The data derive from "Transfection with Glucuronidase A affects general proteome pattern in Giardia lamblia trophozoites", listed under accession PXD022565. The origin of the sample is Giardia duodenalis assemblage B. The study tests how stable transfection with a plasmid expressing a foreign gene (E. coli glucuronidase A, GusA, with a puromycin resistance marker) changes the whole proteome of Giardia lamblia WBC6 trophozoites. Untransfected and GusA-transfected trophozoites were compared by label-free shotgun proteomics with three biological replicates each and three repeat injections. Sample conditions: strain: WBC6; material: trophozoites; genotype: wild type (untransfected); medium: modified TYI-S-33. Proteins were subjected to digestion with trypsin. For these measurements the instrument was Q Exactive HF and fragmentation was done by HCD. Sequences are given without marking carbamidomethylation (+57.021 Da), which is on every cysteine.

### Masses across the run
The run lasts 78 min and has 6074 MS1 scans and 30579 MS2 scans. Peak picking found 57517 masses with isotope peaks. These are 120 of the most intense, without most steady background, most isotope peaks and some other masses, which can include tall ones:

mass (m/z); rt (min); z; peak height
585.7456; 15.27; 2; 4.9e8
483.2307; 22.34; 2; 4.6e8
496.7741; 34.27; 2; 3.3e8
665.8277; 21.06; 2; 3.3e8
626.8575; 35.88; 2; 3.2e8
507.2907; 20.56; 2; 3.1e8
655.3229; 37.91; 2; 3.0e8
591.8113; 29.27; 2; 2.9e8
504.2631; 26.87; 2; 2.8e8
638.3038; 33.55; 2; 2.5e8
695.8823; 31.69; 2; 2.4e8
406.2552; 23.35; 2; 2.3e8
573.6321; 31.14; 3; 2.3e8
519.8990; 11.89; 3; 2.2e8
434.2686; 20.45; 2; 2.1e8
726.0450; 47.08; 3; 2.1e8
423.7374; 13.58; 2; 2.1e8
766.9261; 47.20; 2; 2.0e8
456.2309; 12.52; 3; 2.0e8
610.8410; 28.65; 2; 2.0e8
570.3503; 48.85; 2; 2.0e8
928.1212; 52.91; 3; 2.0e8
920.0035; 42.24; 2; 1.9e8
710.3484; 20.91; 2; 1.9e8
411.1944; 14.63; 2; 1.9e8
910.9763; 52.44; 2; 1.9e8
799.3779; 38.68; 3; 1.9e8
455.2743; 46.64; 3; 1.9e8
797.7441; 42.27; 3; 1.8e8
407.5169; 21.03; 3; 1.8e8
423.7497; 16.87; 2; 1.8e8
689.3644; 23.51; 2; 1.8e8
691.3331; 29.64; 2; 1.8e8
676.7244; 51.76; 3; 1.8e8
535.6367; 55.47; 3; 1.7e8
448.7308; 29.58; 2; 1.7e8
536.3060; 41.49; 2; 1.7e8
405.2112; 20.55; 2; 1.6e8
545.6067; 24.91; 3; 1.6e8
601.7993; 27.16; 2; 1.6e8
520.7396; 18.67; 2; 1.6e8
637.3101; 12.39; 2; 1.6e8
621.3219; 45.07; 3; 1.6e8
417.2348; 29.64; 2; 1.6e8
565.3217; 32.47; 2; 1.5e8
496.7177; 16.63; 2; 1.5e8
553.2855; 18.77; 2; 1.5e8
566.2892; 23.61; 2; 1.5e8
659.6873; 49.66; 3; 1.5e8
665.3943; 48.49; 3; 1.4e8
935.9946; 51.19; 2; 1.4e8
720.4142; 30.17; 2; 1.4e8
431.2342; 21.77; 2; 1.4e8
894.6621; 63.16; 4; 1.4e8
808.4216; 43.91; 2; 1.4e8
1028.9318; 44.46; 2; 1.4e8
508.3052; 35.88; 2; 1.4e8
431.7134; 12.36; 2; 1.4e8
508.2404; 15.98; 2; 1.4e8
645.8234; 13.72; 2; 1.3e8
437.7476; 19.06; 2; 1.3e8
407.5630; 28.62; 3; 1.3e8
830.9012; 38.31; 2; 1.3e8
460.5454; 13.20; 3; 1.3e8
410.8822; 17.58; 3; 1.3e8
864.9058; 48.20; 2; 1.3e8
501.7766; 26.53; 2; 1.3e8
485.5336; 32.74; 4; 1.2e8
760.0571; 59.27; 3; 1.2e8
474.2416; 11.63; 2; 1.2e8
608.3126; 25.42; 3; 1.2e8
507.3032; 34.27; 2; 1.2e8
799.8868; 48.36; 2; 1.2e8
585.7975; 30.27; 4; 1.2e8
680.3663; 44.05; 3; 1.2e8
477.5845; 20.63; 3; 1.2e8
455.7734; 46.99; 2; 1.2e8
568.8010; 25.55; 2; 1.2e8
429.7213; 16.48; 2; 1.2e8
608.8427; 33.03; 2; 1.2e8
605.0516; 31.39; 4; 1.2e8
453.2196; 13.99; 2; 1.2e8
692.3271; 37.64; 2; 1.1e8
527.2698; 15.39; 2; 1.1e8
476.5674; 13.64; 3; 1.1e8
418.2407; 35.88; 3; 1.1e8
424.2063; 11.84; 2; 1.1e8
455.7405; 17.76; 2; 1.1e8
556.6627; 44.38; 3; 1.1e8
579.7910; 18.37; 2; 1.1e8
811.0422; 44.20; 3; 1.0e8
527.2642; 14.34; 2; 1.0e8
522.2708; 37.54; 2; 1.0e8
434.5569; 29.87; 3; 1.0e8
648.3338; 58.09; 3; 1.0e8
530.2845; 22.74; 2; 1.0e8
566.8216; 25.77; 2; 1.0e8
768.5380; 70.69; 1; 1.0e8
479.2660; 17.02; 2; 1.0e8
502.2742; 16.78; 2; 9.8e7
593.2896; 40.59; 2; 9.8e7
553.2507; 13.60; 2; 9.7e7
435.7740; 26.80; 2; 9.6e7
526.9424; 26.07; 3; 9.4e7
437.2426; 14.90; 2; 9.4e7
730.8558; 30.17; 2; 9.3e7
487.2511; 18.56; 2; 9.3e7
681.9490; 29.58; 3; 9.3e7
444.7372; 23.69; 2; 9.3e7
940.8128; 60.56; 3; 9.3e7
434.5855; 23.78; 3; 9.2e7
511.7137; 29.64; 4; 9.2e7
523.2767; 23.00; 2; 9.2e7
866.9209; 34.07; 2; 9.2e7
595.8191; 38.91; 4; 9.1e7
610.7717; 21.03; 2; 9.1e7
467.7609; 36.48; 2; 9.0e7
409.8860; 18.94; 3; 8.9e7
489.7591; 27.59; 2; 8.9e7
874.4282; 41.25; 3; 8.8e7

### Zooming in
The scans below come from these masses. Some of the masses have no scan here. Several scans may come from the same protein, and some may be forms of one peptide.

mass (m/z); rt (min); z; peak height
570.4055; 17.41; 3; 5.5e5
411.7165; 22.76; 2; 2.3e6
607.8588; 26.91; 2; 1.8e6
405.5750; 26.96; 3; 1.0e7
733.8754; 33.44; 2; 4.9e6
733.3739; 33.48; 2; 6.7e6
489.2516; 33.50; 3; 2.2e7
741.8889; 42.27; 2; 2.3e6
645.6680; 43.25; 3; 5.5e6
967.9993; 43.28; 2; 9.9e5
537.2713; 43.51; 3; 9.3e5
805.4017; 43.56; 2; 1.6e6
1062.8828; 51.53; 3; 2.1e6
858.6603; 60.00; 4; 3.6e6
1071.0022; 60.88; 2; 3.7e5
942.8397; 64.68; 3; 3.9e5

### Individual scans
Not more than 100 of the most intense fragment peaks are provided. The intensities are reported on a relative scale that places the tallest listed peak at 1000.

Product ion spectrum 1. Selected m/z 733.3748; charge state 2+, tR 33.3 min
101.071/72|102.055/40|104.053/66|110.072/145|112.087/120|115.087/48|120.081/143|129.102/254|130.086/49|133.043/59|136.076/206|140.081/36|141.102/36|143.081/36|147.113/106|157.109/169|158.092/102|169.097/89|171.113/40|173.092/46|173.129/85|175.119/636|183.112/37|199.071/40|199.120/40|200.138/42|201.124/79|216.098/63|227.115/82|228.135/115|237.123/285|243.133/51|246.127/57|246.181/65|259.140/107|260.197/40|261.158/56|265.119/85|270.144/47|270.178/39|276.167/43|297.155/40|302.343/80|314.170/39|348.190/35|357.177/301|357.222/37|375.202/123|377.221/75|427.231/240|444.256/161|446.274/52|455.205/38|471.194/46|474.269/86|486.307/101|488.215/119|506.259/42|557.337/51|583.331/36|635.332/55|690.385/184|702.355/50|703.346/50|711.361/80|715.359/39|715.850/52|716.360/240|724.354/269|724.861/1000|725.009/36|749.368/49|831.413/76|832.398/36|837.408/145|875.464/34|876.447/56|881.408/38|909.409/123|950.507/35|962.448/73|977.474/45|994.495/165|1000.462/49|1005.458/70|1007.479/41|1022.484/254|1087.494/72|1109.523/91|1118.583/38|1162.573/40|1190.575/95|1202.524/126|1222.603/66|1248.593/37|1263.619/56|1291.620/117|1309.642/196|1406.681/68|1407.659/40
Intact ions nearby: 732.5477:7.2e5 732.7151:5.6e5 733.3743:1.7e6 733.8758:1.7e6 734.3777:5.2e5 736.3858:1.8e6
Proposed peptides: {"RSIFMNCLPATR": "confident"}
Fragment assignments: 104.053 [imm M] | 112.087 [imm R-NH3] | 120.081 [imm F] | 133.043 [imm C(cam)] | 141.102 [internal PA-CO] | 157.109 [y1-H2O] | 158.092 [y1-NH3] | 169.097 [internal PA] | 173.092 [internal AT] | 173.129 [internal SI-CO] | 175.119 [y1] | 183.112 [internal SI-H2O] | 201.124 [internal SI] | 227.115 [b2-NH3] | 259.140 [y2-NH3] | 261.158 [internal IF] | 270.144 [internal PAT] | 276.167 [y2] | 348.190 [internal SIF] | 357.222 [b3] | 427.231 [y4-NH3] | 444.256 [y4] | 455.205 [b7(2+)] | 557.337 [y5] | 635.332 [b5] | 724.354 [precursor-H2O(2+)] | 724.861 [precursor-NH3(2+)] | 749.368 [b6] | 831.413 [y7] | 881.408 [a7] | 909.409 [b7] | 962.448 [y8] | 994.495 [a8] | 1005.458 [b8-NH3] | 1022.484 [b8] | 1109.523 [y9] | 1190.575 [b10] | 1222.603 [y10] | 1291.620 [b11] | 1309.642 [y11]

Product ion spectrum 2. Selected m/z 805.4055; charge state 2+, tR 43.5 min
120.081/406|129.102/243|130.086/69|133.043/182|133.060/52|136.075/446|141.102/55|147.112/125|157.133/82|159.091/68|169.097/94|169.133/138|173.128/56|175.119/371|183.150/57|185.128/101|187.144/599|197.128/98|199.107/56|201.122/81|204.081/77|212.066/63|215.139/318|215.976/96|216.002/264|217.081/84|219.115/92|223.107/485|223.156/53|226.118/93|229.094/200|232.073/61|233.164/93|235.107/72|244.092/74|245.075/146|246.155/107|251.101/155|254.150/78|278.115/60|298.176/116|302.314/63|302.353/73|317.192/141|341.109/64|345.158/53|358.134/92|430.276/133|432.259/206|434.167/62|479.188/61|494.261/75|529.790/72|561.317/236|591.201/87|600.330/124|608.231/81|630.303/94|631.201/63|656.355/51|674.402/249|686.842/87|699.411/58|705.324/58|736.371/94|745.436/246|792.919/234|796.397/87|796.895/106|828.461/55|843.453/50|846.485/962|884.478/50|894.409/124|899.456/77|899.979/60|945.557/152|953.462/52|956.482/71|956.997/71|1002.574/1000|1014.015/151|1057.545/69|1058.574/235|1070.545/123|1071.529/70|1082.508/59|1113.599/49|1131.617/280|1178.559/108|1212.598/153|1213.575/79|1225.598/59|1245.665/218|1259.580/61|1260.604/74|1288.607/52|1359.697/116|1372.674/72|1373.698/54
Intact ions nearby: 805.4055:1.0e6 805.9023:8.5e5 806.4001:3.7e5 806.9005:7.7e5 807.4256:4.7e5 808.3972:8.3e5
Proposed peptides: {"SYNNEGVTALMLAAR": "confident"}
Source protein: NEK-like kinase protein (QR46_0959, A0A132NZ57)
Fragment assignments: 136.075 [imm Y] | 157.133 [internal AL-CO] | 173.128 [internal VT-CO] | 175.119 [y1] | 185.128 [internal AL] | 201.122 [internal VT] | 223.107 [a2] | 229.094 [internal NN] | 244.092 [internal NE] | 246.155 [y2] | 251.101 [b2] | 278.115 [internal YN] | 317.192 [y3] | 358.134 [internal NNE] | 430.276 [y4] | 479.188 [b4] | 561.317 [y5] | 591.201 [b5-NH3] | 608.231 [b5] | 674.402 [y6] | 745.436 [y7] | 796.397 [precursor-H2O(2+)] | 796.895 [precursor-NH3(2+)] | 846.485 [y8] | 945.557 [y9] | 1002.574 [y10] | 1113.599 [y11-H2O] | 1131.617 [y11] | 1245.665 [y12] | 1359.697 [y13]

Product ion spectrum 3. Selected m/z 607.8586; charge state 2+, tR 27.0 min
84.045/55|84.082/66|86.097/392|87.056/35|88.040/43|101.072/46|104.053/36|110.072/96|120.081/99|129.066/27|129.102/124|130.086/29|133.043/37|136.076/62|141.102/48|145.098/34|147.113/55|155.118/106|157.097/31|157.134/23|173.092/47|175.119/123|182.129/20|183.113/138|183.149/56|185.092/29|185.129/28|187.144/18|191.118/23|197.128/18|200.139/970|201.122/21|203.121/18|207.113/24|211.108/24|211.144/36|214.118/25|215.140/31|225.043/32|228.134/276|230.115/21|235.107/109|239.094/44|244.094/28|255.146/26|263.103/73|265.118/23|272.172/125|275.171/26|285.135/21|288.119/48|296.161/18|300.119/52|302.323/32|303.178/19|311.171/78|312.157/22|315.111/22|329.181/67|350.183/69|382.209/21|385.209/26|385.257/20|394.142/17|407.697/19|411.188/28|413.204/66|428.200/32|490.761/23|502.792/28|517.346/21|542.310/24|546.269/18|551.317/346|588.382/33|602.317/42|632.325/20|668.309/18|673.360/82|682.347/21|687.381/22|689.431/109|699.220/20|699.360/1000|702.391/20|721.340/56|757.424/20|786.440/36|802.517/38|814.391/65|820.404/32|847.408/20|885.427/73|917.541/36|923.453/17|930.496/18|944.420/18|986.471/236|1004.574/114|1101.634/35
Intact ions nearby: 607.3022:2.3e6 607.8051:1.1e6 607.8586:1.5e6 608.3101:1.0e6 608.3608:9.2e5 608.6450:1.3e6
Proposed peptides: {"IPSDITATIKR": "confident"}
Fragment assignments: 84.082 [imm K-NH3] | 86.097 [imm L/I] | 88.040 [imm D] | 175.119 [y1] | 183.149 [a2] | 211.144 [b2] | 300.119 [internal PSD] | 385.209 [a4] | 413.204 [b4] | 502.792 [y9(2+)] | 517.346 [y4] | 542.310 [y10-H2O(2+)] | 551.317 [y10(2+)] | 588.382 [y5] | 689.431 [y6] | 802.517 [y7] | 917.541 [y8] | 1004.574 [y9] | 1101.634 [y10]
Another precursor seems to contribute: NITADPGCIPR (2+, m/z 607.30): 228.134 [b2] | 272.172 [y2] | 329.181 [b3] | 385.257 [y3] | 699.360 [y6] | 814.391 [y7] | 885.427 [y8] | 986.471 [y9]

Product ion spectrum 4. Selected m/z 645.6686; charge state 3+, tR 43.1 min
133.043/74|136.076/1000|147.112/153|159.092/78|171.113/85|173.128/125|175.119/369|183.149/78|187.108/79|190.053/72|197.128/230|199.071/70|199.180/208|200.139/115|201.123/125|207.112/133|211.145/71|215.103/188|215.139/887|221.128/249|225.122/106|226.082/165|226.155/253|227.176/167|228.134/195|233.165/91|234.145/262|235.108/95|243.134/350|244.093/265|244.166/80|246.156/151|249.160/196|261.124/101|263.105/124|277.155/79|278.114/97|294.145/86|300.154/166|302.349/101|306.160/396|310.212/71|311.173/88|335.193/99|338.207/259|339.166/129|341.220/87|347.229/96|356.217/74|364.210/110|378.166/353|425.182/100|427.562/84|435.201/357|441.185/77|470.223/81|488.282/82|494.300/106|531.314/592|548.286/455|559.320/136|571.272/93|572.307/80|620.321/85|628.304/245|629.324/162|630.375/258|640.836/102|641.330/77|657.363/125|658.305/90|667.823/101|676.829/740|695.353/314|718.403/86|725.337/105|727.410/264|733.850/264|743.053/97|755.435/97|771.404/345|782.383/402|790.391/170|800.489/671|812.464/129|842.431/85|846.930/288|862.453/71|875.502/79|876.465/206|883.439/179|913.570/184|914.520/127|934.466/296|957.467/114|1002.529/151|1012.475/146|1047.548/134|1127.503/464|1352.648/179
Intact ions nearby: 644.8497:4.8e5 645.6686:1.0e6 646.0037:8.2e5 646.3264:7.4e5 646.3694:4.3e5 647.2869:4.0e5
Proposed peptides: {"EIILNPKDETSFIEMR": "confident"}
Fragment assignments: 175.119 [y1] | 215.139 [a2] | 225.122 [b2-H2O] | 243.134 [b2] | 306.160 [y2] | 338.207 [b3-H2O] | 341.220 [internal ILN] | 356.217 [b3] | 435.201 [y3] | 470.223 [internal PKDE] | 548.286 [y4] | 571.272 [internal PKDET] | 628.304 [y10(2+)] | 658.305 [internal PKDETS] | 667.823 [y11-H2O(2+)] | 676.829 [y11(2+)] | 695.353 [y5] | 725.337 [y12-NH3(2+)] | 733.850 [y12(2+)] | 782.383 [y6] | 790.391 [y13(2+)] | 846.930 [y14(2+)] | 883.439 [y7] | 1012.475 [y8] | 1127.503 [y9] | 1352.648 [y11]
Another precursor seems to contribute: ENLYNYFISK (2+, m/z 645.82): 147.112 [y1] | 234.145 [y2] | 244.093 [b2] | 347.229 [y3] | 494.300 [y4] | 657.363 [y5] | 771.404 [y6] | 934.466 [y7] | 1047.548 [y8]

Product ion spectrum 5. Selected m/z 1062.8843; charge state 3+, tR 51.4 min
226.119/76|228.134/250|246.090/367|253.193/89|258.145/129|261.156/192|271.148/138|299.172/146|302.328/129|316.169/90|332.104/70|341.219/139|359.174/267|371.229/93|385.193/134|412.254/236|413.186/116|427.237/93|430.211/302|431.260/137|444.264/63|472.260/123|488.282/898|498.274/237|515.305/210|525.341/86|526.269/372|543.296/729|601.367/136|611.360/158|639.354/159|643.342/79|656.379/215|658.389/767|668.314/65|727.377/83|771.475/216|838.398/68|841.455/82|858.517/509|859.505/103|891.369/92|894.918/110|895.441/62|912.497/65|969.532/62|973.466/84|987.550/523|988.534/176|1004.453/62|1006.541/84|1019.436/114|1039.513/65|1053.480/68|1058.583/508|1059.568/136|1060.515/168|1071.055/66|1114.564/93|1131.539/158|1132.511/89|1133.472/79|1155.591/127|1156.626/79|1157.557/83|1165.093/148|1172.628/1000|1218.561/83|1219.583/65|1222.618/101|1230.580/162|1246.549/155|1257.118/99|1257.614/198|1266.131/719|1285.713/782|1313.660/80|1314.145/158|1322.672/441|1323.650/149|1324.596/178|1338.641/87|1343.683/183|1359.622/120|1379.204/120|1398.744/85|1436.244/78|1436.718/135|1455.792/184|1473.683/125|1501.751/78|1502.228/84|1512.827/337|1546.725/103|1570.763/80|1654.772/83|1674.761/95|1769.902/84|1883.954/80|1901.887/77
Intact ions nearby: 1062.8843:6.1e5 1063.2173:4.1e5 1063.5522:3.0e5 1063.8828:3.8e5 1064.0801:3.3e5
Proposed peptides: {"ALMNLISDTSEKNEQGGIINAESLGIGGLNK": "confident"}
Fragment assignments: 228.134 [internal NL] | 246.090 [internal MN] | 258.145 [internal EK] | 261.156 [y2] | 299.172 [internal INA] | 316.169 [b3] | 341.219 [internal NLI] | 359.174 [internal LMN] | 371.229 [internal SLGI] | 412.254 [internal IINA] | 413.186 [b4-NH3] | 430.211 [b4] | 431.260 [y4] | 472.260 [internal LMNL] | 488.282 [y5] | 526.269 [b5-NH3] | 543.296 [b5] | 601.367 [y6] | 639.354 [b6-NH3] | 656.379 [b6] | 658.389 [y7] | 771.475 [y8] | 858.517 [y9] | 894.918 [b17(2+)] | 969.532 [y10-H2O] | 987.550 [y10] | 1006.541 [y20(2+)] | 1058.583 [y11] | 1071.055 [y21(2+)] | 1114.564 [y22(2+)] | 1155.591 [y12-NH3] | 1157.557 [b11-H2O] | 1172.628 [y12] | 1222.618 [y24(2+)] | 1257.118 [y25-H2O(2+)] | 1257.614 [y25-NH3(2+)] | 1266.131 [y25(2+)] | 1285.713 [y13] | 1313.660 [y26-H2O(2+)] | 1314.145 [y26-NH3(2+)] | 1322.672 [y26(2+)] | 1379.204 [y27(2+)] | 1436.244 [y28(2+)] | 1455.792 [y15] | 1501.751 [y29(2+)] | 1512.827 [y16] | 1546.725 [b14] | 1883.954 [y19]

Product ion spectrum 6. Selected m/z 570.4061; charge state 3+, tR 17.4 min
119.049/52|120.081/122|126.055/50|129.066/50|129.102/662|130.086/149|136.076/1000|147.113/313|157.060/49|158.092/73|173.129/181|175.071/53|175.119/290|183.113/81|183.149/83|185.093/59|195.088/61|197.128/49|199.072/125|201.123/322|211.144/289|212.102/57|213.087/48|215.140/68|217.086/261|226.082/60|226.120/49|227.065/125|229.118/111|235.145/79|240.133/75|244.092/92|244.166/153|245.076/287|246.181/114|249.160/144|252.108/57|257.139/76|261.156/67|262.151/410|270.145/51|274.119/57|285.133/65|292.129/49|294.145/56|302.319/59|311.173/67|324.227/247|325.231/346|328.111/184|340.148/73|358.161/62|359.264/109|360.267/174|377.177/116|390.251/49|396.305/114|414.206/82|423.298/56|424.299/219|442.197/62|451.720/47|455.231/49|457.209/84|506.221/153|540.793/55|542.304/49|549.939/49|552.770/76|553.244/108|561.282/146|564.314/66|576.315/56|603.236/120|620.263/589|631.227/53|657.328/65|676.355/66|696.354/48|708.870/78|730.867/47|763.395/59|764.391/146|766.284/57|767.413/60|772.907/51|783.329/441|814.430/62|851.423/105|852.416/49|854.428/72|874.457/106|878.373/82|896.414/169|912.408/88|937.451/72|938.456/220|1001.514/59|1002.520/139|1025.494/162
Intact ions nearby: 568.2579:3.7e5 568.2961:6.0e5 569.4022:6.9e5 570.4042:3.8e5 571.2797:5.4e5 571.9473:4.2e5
Proposed peptides: no confident match
Part of the spectrum fits: EDLYNEDSR (2+, m/z 570.74): 175.119 [y1] | 245.076 [b2] | 262.151 [y2] | 358.161 [b3] | 377.177 [y3] | 506.221 [y4] | 620.263 [y5] | 783.329 [y6] | 896.414 [y7]

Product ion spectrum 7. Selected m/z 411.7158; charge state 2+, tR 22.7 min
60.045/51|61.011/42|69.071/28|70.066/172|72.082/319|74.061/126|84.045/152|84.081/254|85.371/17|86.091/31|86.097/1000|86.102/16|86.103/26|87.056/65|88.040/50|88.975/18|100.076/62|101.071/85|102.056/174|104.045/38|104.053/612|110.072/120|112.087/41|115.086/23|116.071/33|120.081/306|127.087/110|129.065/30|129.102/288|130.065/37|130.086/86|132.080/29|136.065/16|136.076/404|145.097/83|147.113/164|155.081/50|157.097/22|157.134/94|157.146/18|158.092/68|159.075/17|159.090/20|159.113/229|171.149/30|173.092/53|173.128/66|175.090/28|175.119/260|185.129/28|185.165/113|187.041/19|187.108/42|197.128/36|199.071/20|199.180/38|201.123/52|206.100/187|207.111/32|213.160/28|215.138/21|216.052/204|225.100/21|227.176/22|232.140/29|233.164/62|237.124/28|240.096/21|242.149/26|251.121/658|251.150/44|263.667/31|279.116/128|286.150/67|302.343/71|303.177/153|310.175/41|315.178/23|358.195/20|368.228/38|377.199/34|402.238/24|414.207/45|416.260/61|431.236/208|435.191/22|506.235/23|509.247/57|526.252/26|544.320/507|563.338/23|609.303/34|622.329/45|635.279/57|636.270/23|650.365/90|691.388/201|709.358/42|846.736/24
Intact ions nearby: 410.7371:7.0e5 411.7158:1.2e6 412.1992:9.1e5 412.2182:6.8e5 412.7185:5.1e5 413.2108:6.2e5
Proposed peptides: {"VCFIAGR": "probable"}
Fragment assignments: 72.082 [imm V] | 86.097 [imm L/I] | 112.087 [imm R-NH3] | 120.081 [imm F] | 158.092 [y1-NH3] | 175.119 [y1] | 232.140 [y2] | 242.149 [internal IAG] | 286.150 [y3-NH3] | 303.177 [y3] | 416.260 [y4]

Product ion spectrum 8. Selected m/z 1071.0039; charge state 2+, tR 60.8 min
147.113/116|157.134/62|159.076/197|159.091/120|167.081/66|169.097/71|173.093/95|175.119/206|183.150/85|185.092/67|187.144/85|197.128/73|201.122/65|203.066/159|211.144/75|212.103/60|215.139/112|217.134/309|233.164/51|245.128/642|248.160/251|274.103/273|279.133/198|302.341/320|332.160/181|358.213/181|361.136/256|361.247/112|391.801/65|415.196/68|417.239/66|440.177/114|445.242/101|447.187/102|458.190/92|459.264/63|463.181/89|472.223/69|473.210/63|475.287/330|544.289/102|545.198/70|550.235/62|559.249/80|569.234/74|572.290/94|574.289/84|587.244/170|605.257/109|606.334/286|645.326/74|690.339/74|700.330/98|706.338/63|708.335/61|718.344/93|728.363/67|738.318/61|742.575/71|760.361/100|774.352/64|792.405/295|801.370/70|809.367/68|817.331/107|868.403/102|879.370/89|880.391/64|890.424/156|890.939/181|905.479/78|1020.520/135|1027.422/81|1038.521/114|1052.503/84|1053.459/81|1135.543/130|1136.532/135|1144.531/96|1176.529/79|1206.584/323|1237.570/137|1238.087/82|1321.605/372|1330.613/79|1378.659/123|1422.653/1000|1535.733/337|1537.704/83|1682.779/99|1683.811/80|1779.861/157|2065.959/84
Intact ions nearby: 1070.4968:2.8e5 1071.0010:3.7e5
Proposed peptides: {"SADSPFITDADDLWMNITK as its M+1 isotope": "confident"}
Fragment assignments: 147.113 [y1] | 159.076 [b2] | 159.091 [imm W] | 167.081 [internal SP-H2O] | 185.092 [internal SP] | 187.144 [internal IT-CO] | 197.128 [internal IT-H2O] | 203.066 [internal DS] | 215.139 [internal IT] | 217.134 [internal PF-CO] | 245.128 [internal PF] | 248.160 [y2] | 274.103 [b3] | 332.160 [internal SPF] | 358.213 [internal PFI] | 361.136 [b4] | 361.247 [y3] | 415.196 [internal DLW] | 440.177 [b5-H2O] | 445.242 [internal SPFI] | 447.187 [internal DSPF] | 458.190 [b5] | 475.287 [y4] | 574.289 [internal PFITD] | 587.244 [b6-H2O] | 605.257 [b6] | 606.334 [y5] | 645.326 [internal PFITDA] | 700.330 [b7-H2O] | 718.344 [b7] | 792.405 [y6] | 801.370 [b8-H2O] | 890.424 [y15(2+)] | 905.479 [y7] | 1020.520 [y8] | 1135.543 [y9] | 1206.584 [y10] | 1321.605 [y11] | 1422.653 [y12] | 1535.733 [y13] | 1779.861 [y15]

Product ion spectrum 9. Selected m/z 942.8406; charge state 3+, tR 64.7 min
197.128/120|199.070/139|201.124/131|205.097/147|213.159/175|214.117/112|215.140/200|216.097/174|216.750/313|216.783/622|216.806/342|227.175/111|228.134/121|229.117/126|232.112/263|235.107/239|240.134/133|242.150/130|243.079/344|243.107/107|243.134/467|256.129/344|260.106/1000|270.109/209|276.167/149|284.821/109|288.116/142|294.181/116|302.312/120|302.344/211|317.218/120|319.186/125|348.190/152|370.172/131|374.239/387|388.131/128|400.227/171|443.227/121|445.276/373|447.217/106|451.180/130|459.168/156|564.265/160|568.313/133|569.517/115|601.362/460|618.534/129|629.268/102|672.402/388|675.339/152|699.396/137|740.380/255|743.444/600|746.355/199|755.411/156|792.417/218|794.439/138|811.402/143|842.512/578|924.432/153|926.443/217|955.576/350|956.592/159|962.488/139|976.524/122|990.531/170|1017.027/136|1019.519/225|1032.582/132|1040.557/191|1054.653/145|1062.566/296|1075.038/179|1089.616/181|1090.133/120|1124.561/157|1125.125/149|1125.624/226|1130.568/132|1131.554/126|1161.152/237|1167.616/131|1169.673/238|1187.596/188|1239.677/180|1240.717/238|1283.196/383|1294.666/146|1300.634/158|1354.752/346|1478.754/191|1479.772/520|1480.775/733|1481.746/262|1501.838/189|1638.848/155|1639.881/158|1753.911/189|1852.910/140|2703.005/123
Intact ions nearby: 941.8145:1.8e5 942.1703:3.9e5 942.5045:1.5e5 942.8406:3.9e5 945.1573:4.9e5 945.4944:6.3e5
Proposed peptides: {"VCSGTAAVVLLDHFNADVIVAAGVAGGLK as its M+2 isotope": "confident"}
Fragment assignments: 228.134 [internal AGV] | 232.112 [a2] | 242.150 [internal AAV] | 260.106 [b2] | 317.218 [y3] | 374.239 [y4] | 445.276 [y5] | 601.362 [y7] | 629.268 [b7-H2O] | 672.402 [y8] | 743.444 [y9] | 746.355 [b8] | 842.512 [y10] | 926.443 [b18-H2O(2+)] | 955.576 [y11] | 990.531 [y20(2+)] | 1054.653 [y12] | 1089.616 [y22(2+)] | 1125.125 [y23(2+)] | 1125.624 [y23(2+) isotope] | 1169.673 [y13] | 1239.677 [y26(2+)] | 1240.717 [y14] | 1283.196 [y27(2+)] | 1354.752 [y15] | 1501.838 [y16] | 1753.911 [y18] | 1852.910 [b18-NH3]

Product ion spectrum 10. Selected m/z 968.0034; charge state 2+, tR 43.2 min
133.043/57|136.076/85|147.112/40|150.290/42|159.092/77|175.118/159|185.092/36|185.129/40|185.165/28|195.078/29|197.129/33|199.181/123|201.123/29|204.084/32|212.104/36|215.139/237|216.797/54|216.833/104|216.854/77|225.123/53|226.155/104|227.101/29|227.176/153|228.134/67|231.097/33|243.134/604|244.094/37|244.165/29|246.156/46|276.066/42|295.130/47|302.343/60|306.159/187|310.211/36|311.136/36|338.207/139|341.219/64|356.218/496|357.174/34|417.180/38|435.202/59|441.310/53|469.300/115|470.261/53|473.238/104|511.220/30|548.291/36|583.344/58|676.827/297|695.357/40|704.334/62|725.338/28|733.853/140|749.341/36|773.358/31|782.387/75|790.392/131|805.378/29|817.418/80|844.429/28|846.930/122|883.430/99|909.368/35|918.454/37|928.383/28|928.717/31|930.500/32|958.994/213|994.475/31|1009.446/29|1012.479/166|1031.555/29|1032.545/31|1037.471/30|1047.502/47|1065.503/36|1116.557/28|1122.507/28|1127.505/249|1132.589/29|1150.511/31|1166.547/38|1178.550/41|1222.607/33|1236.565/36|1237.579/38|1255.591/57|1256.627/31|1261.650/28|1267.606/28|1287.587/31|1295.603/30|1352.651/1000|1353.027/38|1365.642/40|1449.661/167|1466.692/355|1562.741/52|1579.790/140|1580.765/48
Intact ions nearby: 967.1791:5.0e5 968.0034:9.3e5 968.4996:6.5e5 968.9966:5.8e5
The same neutral mass as scan 4, in a different charge state and at about the same time. The peaks in common include that scan's y7, y8, y9, y11, y11(2+), y12(2+), y13(2+) and y14(2+).
Proposed peptides: {"EIILNPKDETSFIEMR": "probable"}
Fragment assignments: 175.118 [y1] | 199.181 [internal II-CO] | 212.104 [internal NP] | 215.139 [a2] | 225.123 [b2-H2O] | 226.155 [internal PK] | 227.176 [internal II] | 228.134 [internal LN] | 231.097 [internal ET] | 243.134 [b2] | 306.159 [y2] | 338.207 [b3-H2O] | 341.219 [internal ILN] | 356.218 [b3] | 435.202 [y3] | 441.310 [a4] | 469.300 [b4] | 548.291 [y4] | 583.344 [b5] | 676.827 [y11(2+)] | 695.357 [y5] | 725.338 [y12-NH3(2+)] | 733.853 [y12(2+)] | 782.387 [y6] | 790.392 [y13(2+)] | 846.930 [y14(2+)] | 883.430 [y7] | 958.994 [precursor-H2O(2+)] | 994.475 [y8-H2O] | 1012.479 [y8] | 1127.505 [y9] | 1237.579 [y10-H2O] | 1255.591 [y10] | 1352.651 [y11] | 1449.661 [y12-NH3] | 1466.692 [y12] | 1562.741 [y13-NH3] | 1579.790 [y13]

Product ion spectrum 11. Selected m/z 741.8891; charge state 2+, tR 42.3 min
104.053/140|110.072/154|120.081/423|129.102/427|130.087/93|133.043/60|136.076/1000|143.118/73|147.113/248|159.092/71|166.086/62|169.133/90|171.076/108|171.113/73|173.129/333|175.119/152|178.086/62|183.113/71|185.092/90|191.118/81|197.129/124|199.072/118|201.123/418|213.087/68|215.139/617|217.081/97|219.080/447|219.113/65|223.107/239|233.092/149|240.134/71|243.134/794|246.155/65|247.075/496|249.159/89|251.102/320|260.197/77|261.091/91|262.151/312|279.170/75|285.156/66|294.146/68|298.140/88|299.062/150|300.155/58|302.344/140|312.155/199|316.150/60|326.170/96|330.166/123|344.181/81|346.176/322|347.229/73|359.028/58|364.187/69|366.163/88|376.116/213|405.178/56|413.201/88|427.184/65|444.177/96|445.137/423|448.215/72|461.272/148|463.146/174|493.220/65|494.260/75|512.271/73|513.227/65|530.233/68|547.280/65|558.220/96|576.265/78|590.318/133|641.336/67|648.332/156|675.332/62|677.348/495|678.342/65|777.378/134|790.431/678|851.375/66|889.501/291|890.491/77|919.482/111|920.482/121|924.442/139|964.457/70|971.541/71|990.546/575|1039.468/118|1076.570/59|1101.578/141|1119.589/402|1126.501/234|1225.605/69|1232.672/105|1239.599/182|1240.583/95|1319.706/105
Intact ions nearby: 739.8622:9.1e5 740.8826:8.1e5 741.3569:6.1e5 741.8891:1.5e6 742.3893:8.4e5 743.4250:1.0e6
Proposed peptides: {"YSIETVLSENSIK": "confident"}
Source protein: NEK-like kinase protein (QR46_0959, A0A132NZ57)
Fragment assignments: 129.102 [y1-H2O] | 130.087 [y1-NH3] | 136.076 [imm Y] | 147.113 [y1] | 223.107 [a2] | 233.092 [b2-H2O] | 251.102 [b2] | 260.197 [y2] | 312.155 [internal SIE-H2O] | 326.170 [internal IET-H2O] | 330.166 [internal SIE] | 344.181 [internal IET] | 346.176 [b3-H2O] | 347.229 [y3] | 364.187 [b3] | 461.272 [y4] | 576.265 [b5-H2O] | 590.318 [y5] | 675.332 [b6-H2O] | 677.348 [y6] | 790.431 [y7] | 889.501 [y8] | 990.546 [y9] | 1101.578 [y10-H2O] | 1119.589 [y10] | 1232.672 [y11] | 1319.706 [y12]

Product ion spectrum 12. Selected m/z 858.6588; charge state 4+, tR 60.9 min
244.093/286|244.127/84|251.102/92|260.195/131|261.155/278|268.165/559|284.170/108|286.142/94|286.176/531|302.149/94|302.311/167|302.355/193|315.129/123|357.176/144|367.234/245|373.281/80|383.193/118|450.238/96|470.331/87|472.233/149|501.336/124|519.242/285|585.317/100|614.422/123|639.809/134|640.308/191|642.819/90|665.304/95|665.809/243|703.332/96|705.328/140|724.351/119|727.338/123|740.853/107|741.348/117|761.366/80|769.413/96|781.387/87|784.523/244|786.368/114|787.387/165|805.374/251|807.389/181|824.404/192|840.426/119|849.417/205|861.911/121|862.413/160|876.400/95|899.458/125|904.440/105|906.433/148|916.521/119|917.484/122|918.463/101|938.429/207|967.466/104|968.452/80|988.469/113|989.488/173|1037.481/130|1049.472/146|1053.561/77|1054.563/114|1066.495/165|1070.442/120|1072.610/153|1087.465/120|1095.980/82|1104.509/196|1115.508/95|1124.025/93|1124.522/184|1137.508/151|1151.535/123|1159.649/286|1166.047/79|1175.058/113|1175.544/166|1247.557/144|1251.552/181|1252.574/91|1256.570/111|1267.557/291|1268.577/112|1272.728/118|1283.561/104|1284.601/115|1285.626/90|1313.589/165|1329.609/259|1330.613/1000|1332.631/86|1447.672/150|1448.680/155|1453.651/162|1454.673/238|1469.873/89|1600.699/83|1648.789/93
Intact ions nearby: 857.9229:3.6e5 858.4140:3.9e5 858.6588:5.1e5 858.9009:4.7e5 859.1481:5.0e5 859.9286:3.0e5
Proposed peptides: {"RTHEAQANEIQMAELLDN[Deamidated]LNAQMDEIATMK as its M+2 isotope": "possible", "RTHEAQANEIQMAELLDNLN[Deamidated]AQMDEIATMK as its M+2 isotope": "unlikely", "RTHEAQANEIQMAELLDNLNAQMDEIATMK as its M+3 isotope": "unlikely"}
The 1 Da shift has two readings: isotope or deamidation.
Fragment assignments for the leading candidate: 450.238 [y4] | 519.242 [b9(2+)] | 639.809 [b11(2+)] | 640.308 [b11(2+) isotope] | 705.328 [b12(2+)] | 740.853 [b13(2+)] | 741.348 [b13(2+) isotope] | 805.374 [b14(2+)] | 807.389 [y7] | 861.911 [b15(2+)] | 862.413 [b15(2+) isotope] | 918.463 [b16(2+)] | 938.429 [y8] | 967.466 [b17-NH3(2+)] | 1037.481 [b9] | 1049.472 [y9-NH3] | 1066.495 [y9] | 1137.508 [y10] | 1251.552 [y11] | 1252.574 [y22-H2O(2+)]

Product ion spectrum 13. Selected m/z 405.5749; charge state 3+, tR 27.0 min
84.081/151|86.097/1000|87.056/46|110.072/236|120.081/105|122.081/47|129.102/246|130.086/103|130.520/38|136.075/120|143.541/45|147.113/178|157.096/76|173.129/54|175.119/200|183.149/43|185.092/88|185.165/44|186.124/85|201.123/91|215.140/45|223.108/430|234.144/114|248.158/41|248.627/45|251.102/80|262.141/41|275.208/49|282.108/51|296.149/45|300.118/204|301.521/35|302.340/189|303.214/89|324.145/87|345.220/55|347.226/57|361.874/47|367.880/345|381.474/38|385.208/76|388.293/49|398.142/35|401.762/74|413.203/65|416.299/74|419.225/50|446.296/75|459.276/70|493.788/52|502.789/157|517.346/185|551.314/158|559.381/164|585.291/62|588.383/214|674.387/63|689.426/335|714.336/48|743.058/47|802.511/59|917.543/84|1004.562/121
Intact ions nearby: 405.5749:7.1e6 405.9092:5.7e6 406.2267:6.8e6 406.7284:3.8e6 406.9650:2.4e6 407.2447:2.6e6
The same neutral mass as scan 3, at another charge and at about the same time. The peaks in common include scan 3's y4, y5, y6, y7, y8, y9, y9(2+) and y10(2+).
Proposed peptides: {"IPSDITATIKR": "confident"}
Fragment assignments: 84.081 [imm K-NH3] | 86.097 [imm L/I] | 157.096 [internal PS-CO] | 175.119 [y1] | 183.149 [a2] | 185.092 [internal PS] | 215.140 [internal IT] | 282.108 [internal PSD-H2O] | 300.118 [internal PSD] | 303.214 [y2] | 345.220 [y6(2+)] | 367.880 [y10(3+)] | 385.208 [a4] | 401.762 [y7(2+)] | 413.203 [b4] | 416.299 [y3] | 459.276 [y8(2+)] | 493.788 [y9-H2O(2+)] | 502.789 [y9(2+)] | 517.346 [y4] | 551.314 [y10(2+)] | 585.291 [internal PSDITA] | 588.383 [y5] | 689.426 [y6] | 802.511 [y7] | 917.543 [y8] | 1004.562 [y9]

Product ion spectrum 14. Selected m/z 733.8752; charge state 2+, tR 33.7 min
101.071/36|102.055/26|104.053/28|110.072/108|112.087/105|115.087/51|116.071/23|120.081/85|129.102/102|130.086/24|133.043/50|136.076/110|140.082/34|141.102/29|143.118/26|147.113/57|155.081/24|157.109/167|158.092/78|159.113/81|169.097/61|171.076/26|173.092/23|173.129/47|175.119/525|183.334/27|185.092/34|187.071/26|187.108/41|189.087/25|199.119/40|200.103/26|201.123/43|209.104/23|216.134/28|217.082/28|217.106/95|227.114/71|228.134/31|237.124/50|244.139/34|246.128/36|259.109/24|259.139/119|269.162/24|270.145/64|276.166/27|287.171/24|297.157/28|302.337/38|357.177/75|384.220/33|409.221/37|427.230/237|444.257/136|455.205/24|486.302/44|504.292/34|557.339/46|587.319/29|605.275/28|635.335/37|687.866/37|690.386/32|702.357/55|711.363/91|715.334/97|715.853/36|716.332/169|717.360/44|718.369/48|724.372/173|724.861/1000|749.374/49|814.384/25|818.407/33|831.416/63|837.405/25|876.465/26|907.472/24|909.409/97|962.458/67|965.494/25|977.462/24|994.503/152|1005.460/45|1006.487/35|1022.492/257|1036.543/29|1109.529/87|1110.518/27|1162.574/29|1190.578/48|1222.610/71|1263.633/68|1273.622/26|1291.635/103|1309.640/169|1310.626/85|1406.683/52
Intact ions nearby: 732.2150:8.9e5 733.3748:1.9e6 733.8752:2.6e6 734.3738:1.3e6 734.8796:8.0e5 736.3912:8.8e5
Proposed peptides: {"RSIFMNCLPATR as its M+1 isotope": "confident"}
Fragment assignments: 104.053 [imm M] | 112.087 [imm R-NH3] | 120.081 [imm F] | 133.043 [imm C(cam)] | 141.102 [internal PA-CO] | 155.081 [internal AT-H2O] | 157.109 [y1-H2O] | 158.092 [y1-NH3] | 169.097 [internal PA] | 173.092 [internal AT] | 173.129 [internal SI-CO] | 175.119 [y1] | 201.123 [internal SI] | 227.114 [b2-NH3] | 244.139 [b2] | 259.139 [y2-NH3] | 270.145 [internal PAT] | 276.166 [y2] | 427.230 [y4-NH3] | 444.257 [y4] | 455.205 [b7(2+)] | 504.292 [b4] | 557.339 [y5] | 635.335 [b5] | 717.360 [y6] | 718.369 [y6 isotope] | 724.372 [precursor-H2O(2+)] | 724.861 [precursor-NH3(2+)] | 749.374 [b6] | 814.384 [y7-NH3] | 831.416 [y7] | 909.409 [b7] | 962.458 [y8] | 994.503 [a8] | 1005.460 [b8-NH3] | 1022.492 [b8] | 1109.529 [y9] | 1190.578 [b10] | 1222.610 [y10] | 1263.633 [a11] | 1273.622 [b11-H2O] | 1291.635 [b11] | 1309.640 [y11]

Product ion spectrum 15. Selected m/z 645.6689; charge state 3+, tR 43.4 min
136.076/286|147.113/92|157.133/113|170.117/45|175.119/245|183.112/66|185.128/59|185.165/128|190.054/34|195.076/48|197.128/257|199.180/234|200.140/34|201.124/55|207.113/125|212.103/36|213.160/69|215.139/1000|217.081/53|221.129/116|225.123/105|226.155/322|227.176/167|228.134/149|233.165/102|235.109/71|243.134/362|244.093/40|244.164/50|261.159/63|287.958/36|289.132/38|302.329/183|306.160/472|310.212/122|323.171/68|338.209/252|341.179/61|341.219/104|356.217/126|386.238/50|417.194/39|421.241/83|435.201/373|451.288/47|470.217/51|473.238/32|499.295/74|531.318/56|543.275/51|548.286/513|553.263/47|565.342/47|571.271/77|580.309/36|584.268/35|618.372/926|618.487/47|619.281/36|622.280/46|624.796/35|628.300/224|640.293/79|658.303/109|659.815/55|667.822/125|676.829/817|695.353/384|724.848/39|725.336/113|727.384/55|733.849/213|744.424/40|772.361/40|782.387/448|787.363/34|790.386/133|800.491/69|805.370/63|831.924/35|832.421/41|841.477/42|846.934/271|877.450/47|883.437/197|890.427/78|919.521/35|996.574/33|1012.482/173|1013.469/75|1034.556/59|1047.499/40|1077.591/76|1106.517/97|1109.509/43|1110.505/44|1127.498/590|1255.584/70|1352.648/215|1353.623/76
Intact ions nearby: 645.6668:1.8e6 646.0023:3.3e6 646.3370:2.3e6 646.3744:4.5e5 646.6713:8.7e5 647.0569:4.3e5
Same precursor as scan 4 and at about the same time. Shared peaks include scan 4's y8, y9, y10(2+), y11, y11(2+), y12(2+), y13(2+) and y14(2+).
Proposed peptides: {"EIILNPKDETSFIEMR": "confident"}
Fragment assignments: 175.119 [y1] | 199.180 [internal II-CO] | 200.140 [internal LN-CO] | 207.113 [internal SF-CO] | 212.103 [internal NP] | 215.139 [a2] | 225.123 [b2-H2O] | 226.155 [internal PK] | 227.176 [internal II] | 228.134 [internal LN] | 233.165 [internal FI-CO] | 235.109 [internal SF] | 243.134 [b2] | 261.159 [internal FI] | 289.132 [y2-NH3] | 306.160 [y2] | 338.209 [b3-H2O] | 341.179 [internal PKD] | 341.219 [internal ILN] | 356.217 [b3] | 417.194 [y3-H2O] | 435.201 [y3] | 451.288 [b4-H2O] | 548.286 [y4] | 571.271 [internal PKDET] | 628.300 [y10(2+)] | 658.303 [internal PKDETS] | 667.822 [y11-H2O(2+)] | 676.829 [y11(2+)] | 695.353 [y5] | 724.848 [y12-H2O(2+)] | 725.336 [y12-NH3(2+)] | 733.849 [y12(2+)] | 782.387 [y6] | 790.386 [y13(2+)] | 846.934 [y14(2+)] | 883.437 [y7] | 1012.482 [y8] | 1034.556 [b9-H2O] | 1127.498 [y9] | 1352.648 [y11]

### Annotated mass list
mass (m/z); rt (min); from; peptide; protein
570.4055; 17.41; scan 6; unlabelled; -
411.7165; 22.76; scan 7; VCFIAGR; -
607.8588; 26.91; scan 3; IPSDITATIKR; -
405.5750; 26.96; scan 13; IPSDITATIKR; -
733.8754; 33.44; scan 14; RSIFMNCLPATR as its M+1 isotope; -
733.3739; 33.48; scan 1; RSIFMNCLPATR; -
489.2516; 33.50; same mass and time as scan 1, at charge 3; RSIFMNCLPATR; -
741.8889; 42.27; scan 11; YSIETVLSENSIK; NEK-like kinase protein (A0A132NZ57)
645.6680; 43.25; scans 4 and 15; EIILNPKDETSFIEMR; -
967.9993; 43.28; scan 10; EIILNPKDETSFIEMR; -
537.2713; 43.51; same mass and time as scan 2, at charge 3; SYNNEGVTALMLAAR; NEK-like kinase protein (A0A132NZ57)
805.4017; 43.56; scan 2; SYNNEGVTALMLAAR; NEK-like kinase protein (A0A132NZ57)
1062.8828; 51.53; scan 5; ALMNLISDTSEKNEQGGIINAESLGIGGLNK; -
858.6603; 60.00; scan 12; RTHEAQANEIQMAELLDN[Deamidated]LNAQMDEIATMK as its M+2 isotope (uncertain); -
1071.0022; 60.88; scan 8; SADSPFITDADDLWMNITK as its M+1 isotope; -
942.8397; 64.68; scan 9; VCSGTAAVVLLDHFNADVIVAAGVAGGLK as its M+2 isotope; -

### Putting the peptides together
- Scans 2 and 11: 2 peptides of NEK-like kinase protein (QR46_0959, A0A132NZ57). These scans cover residues 26-38 and 362-376 of its 525 residues.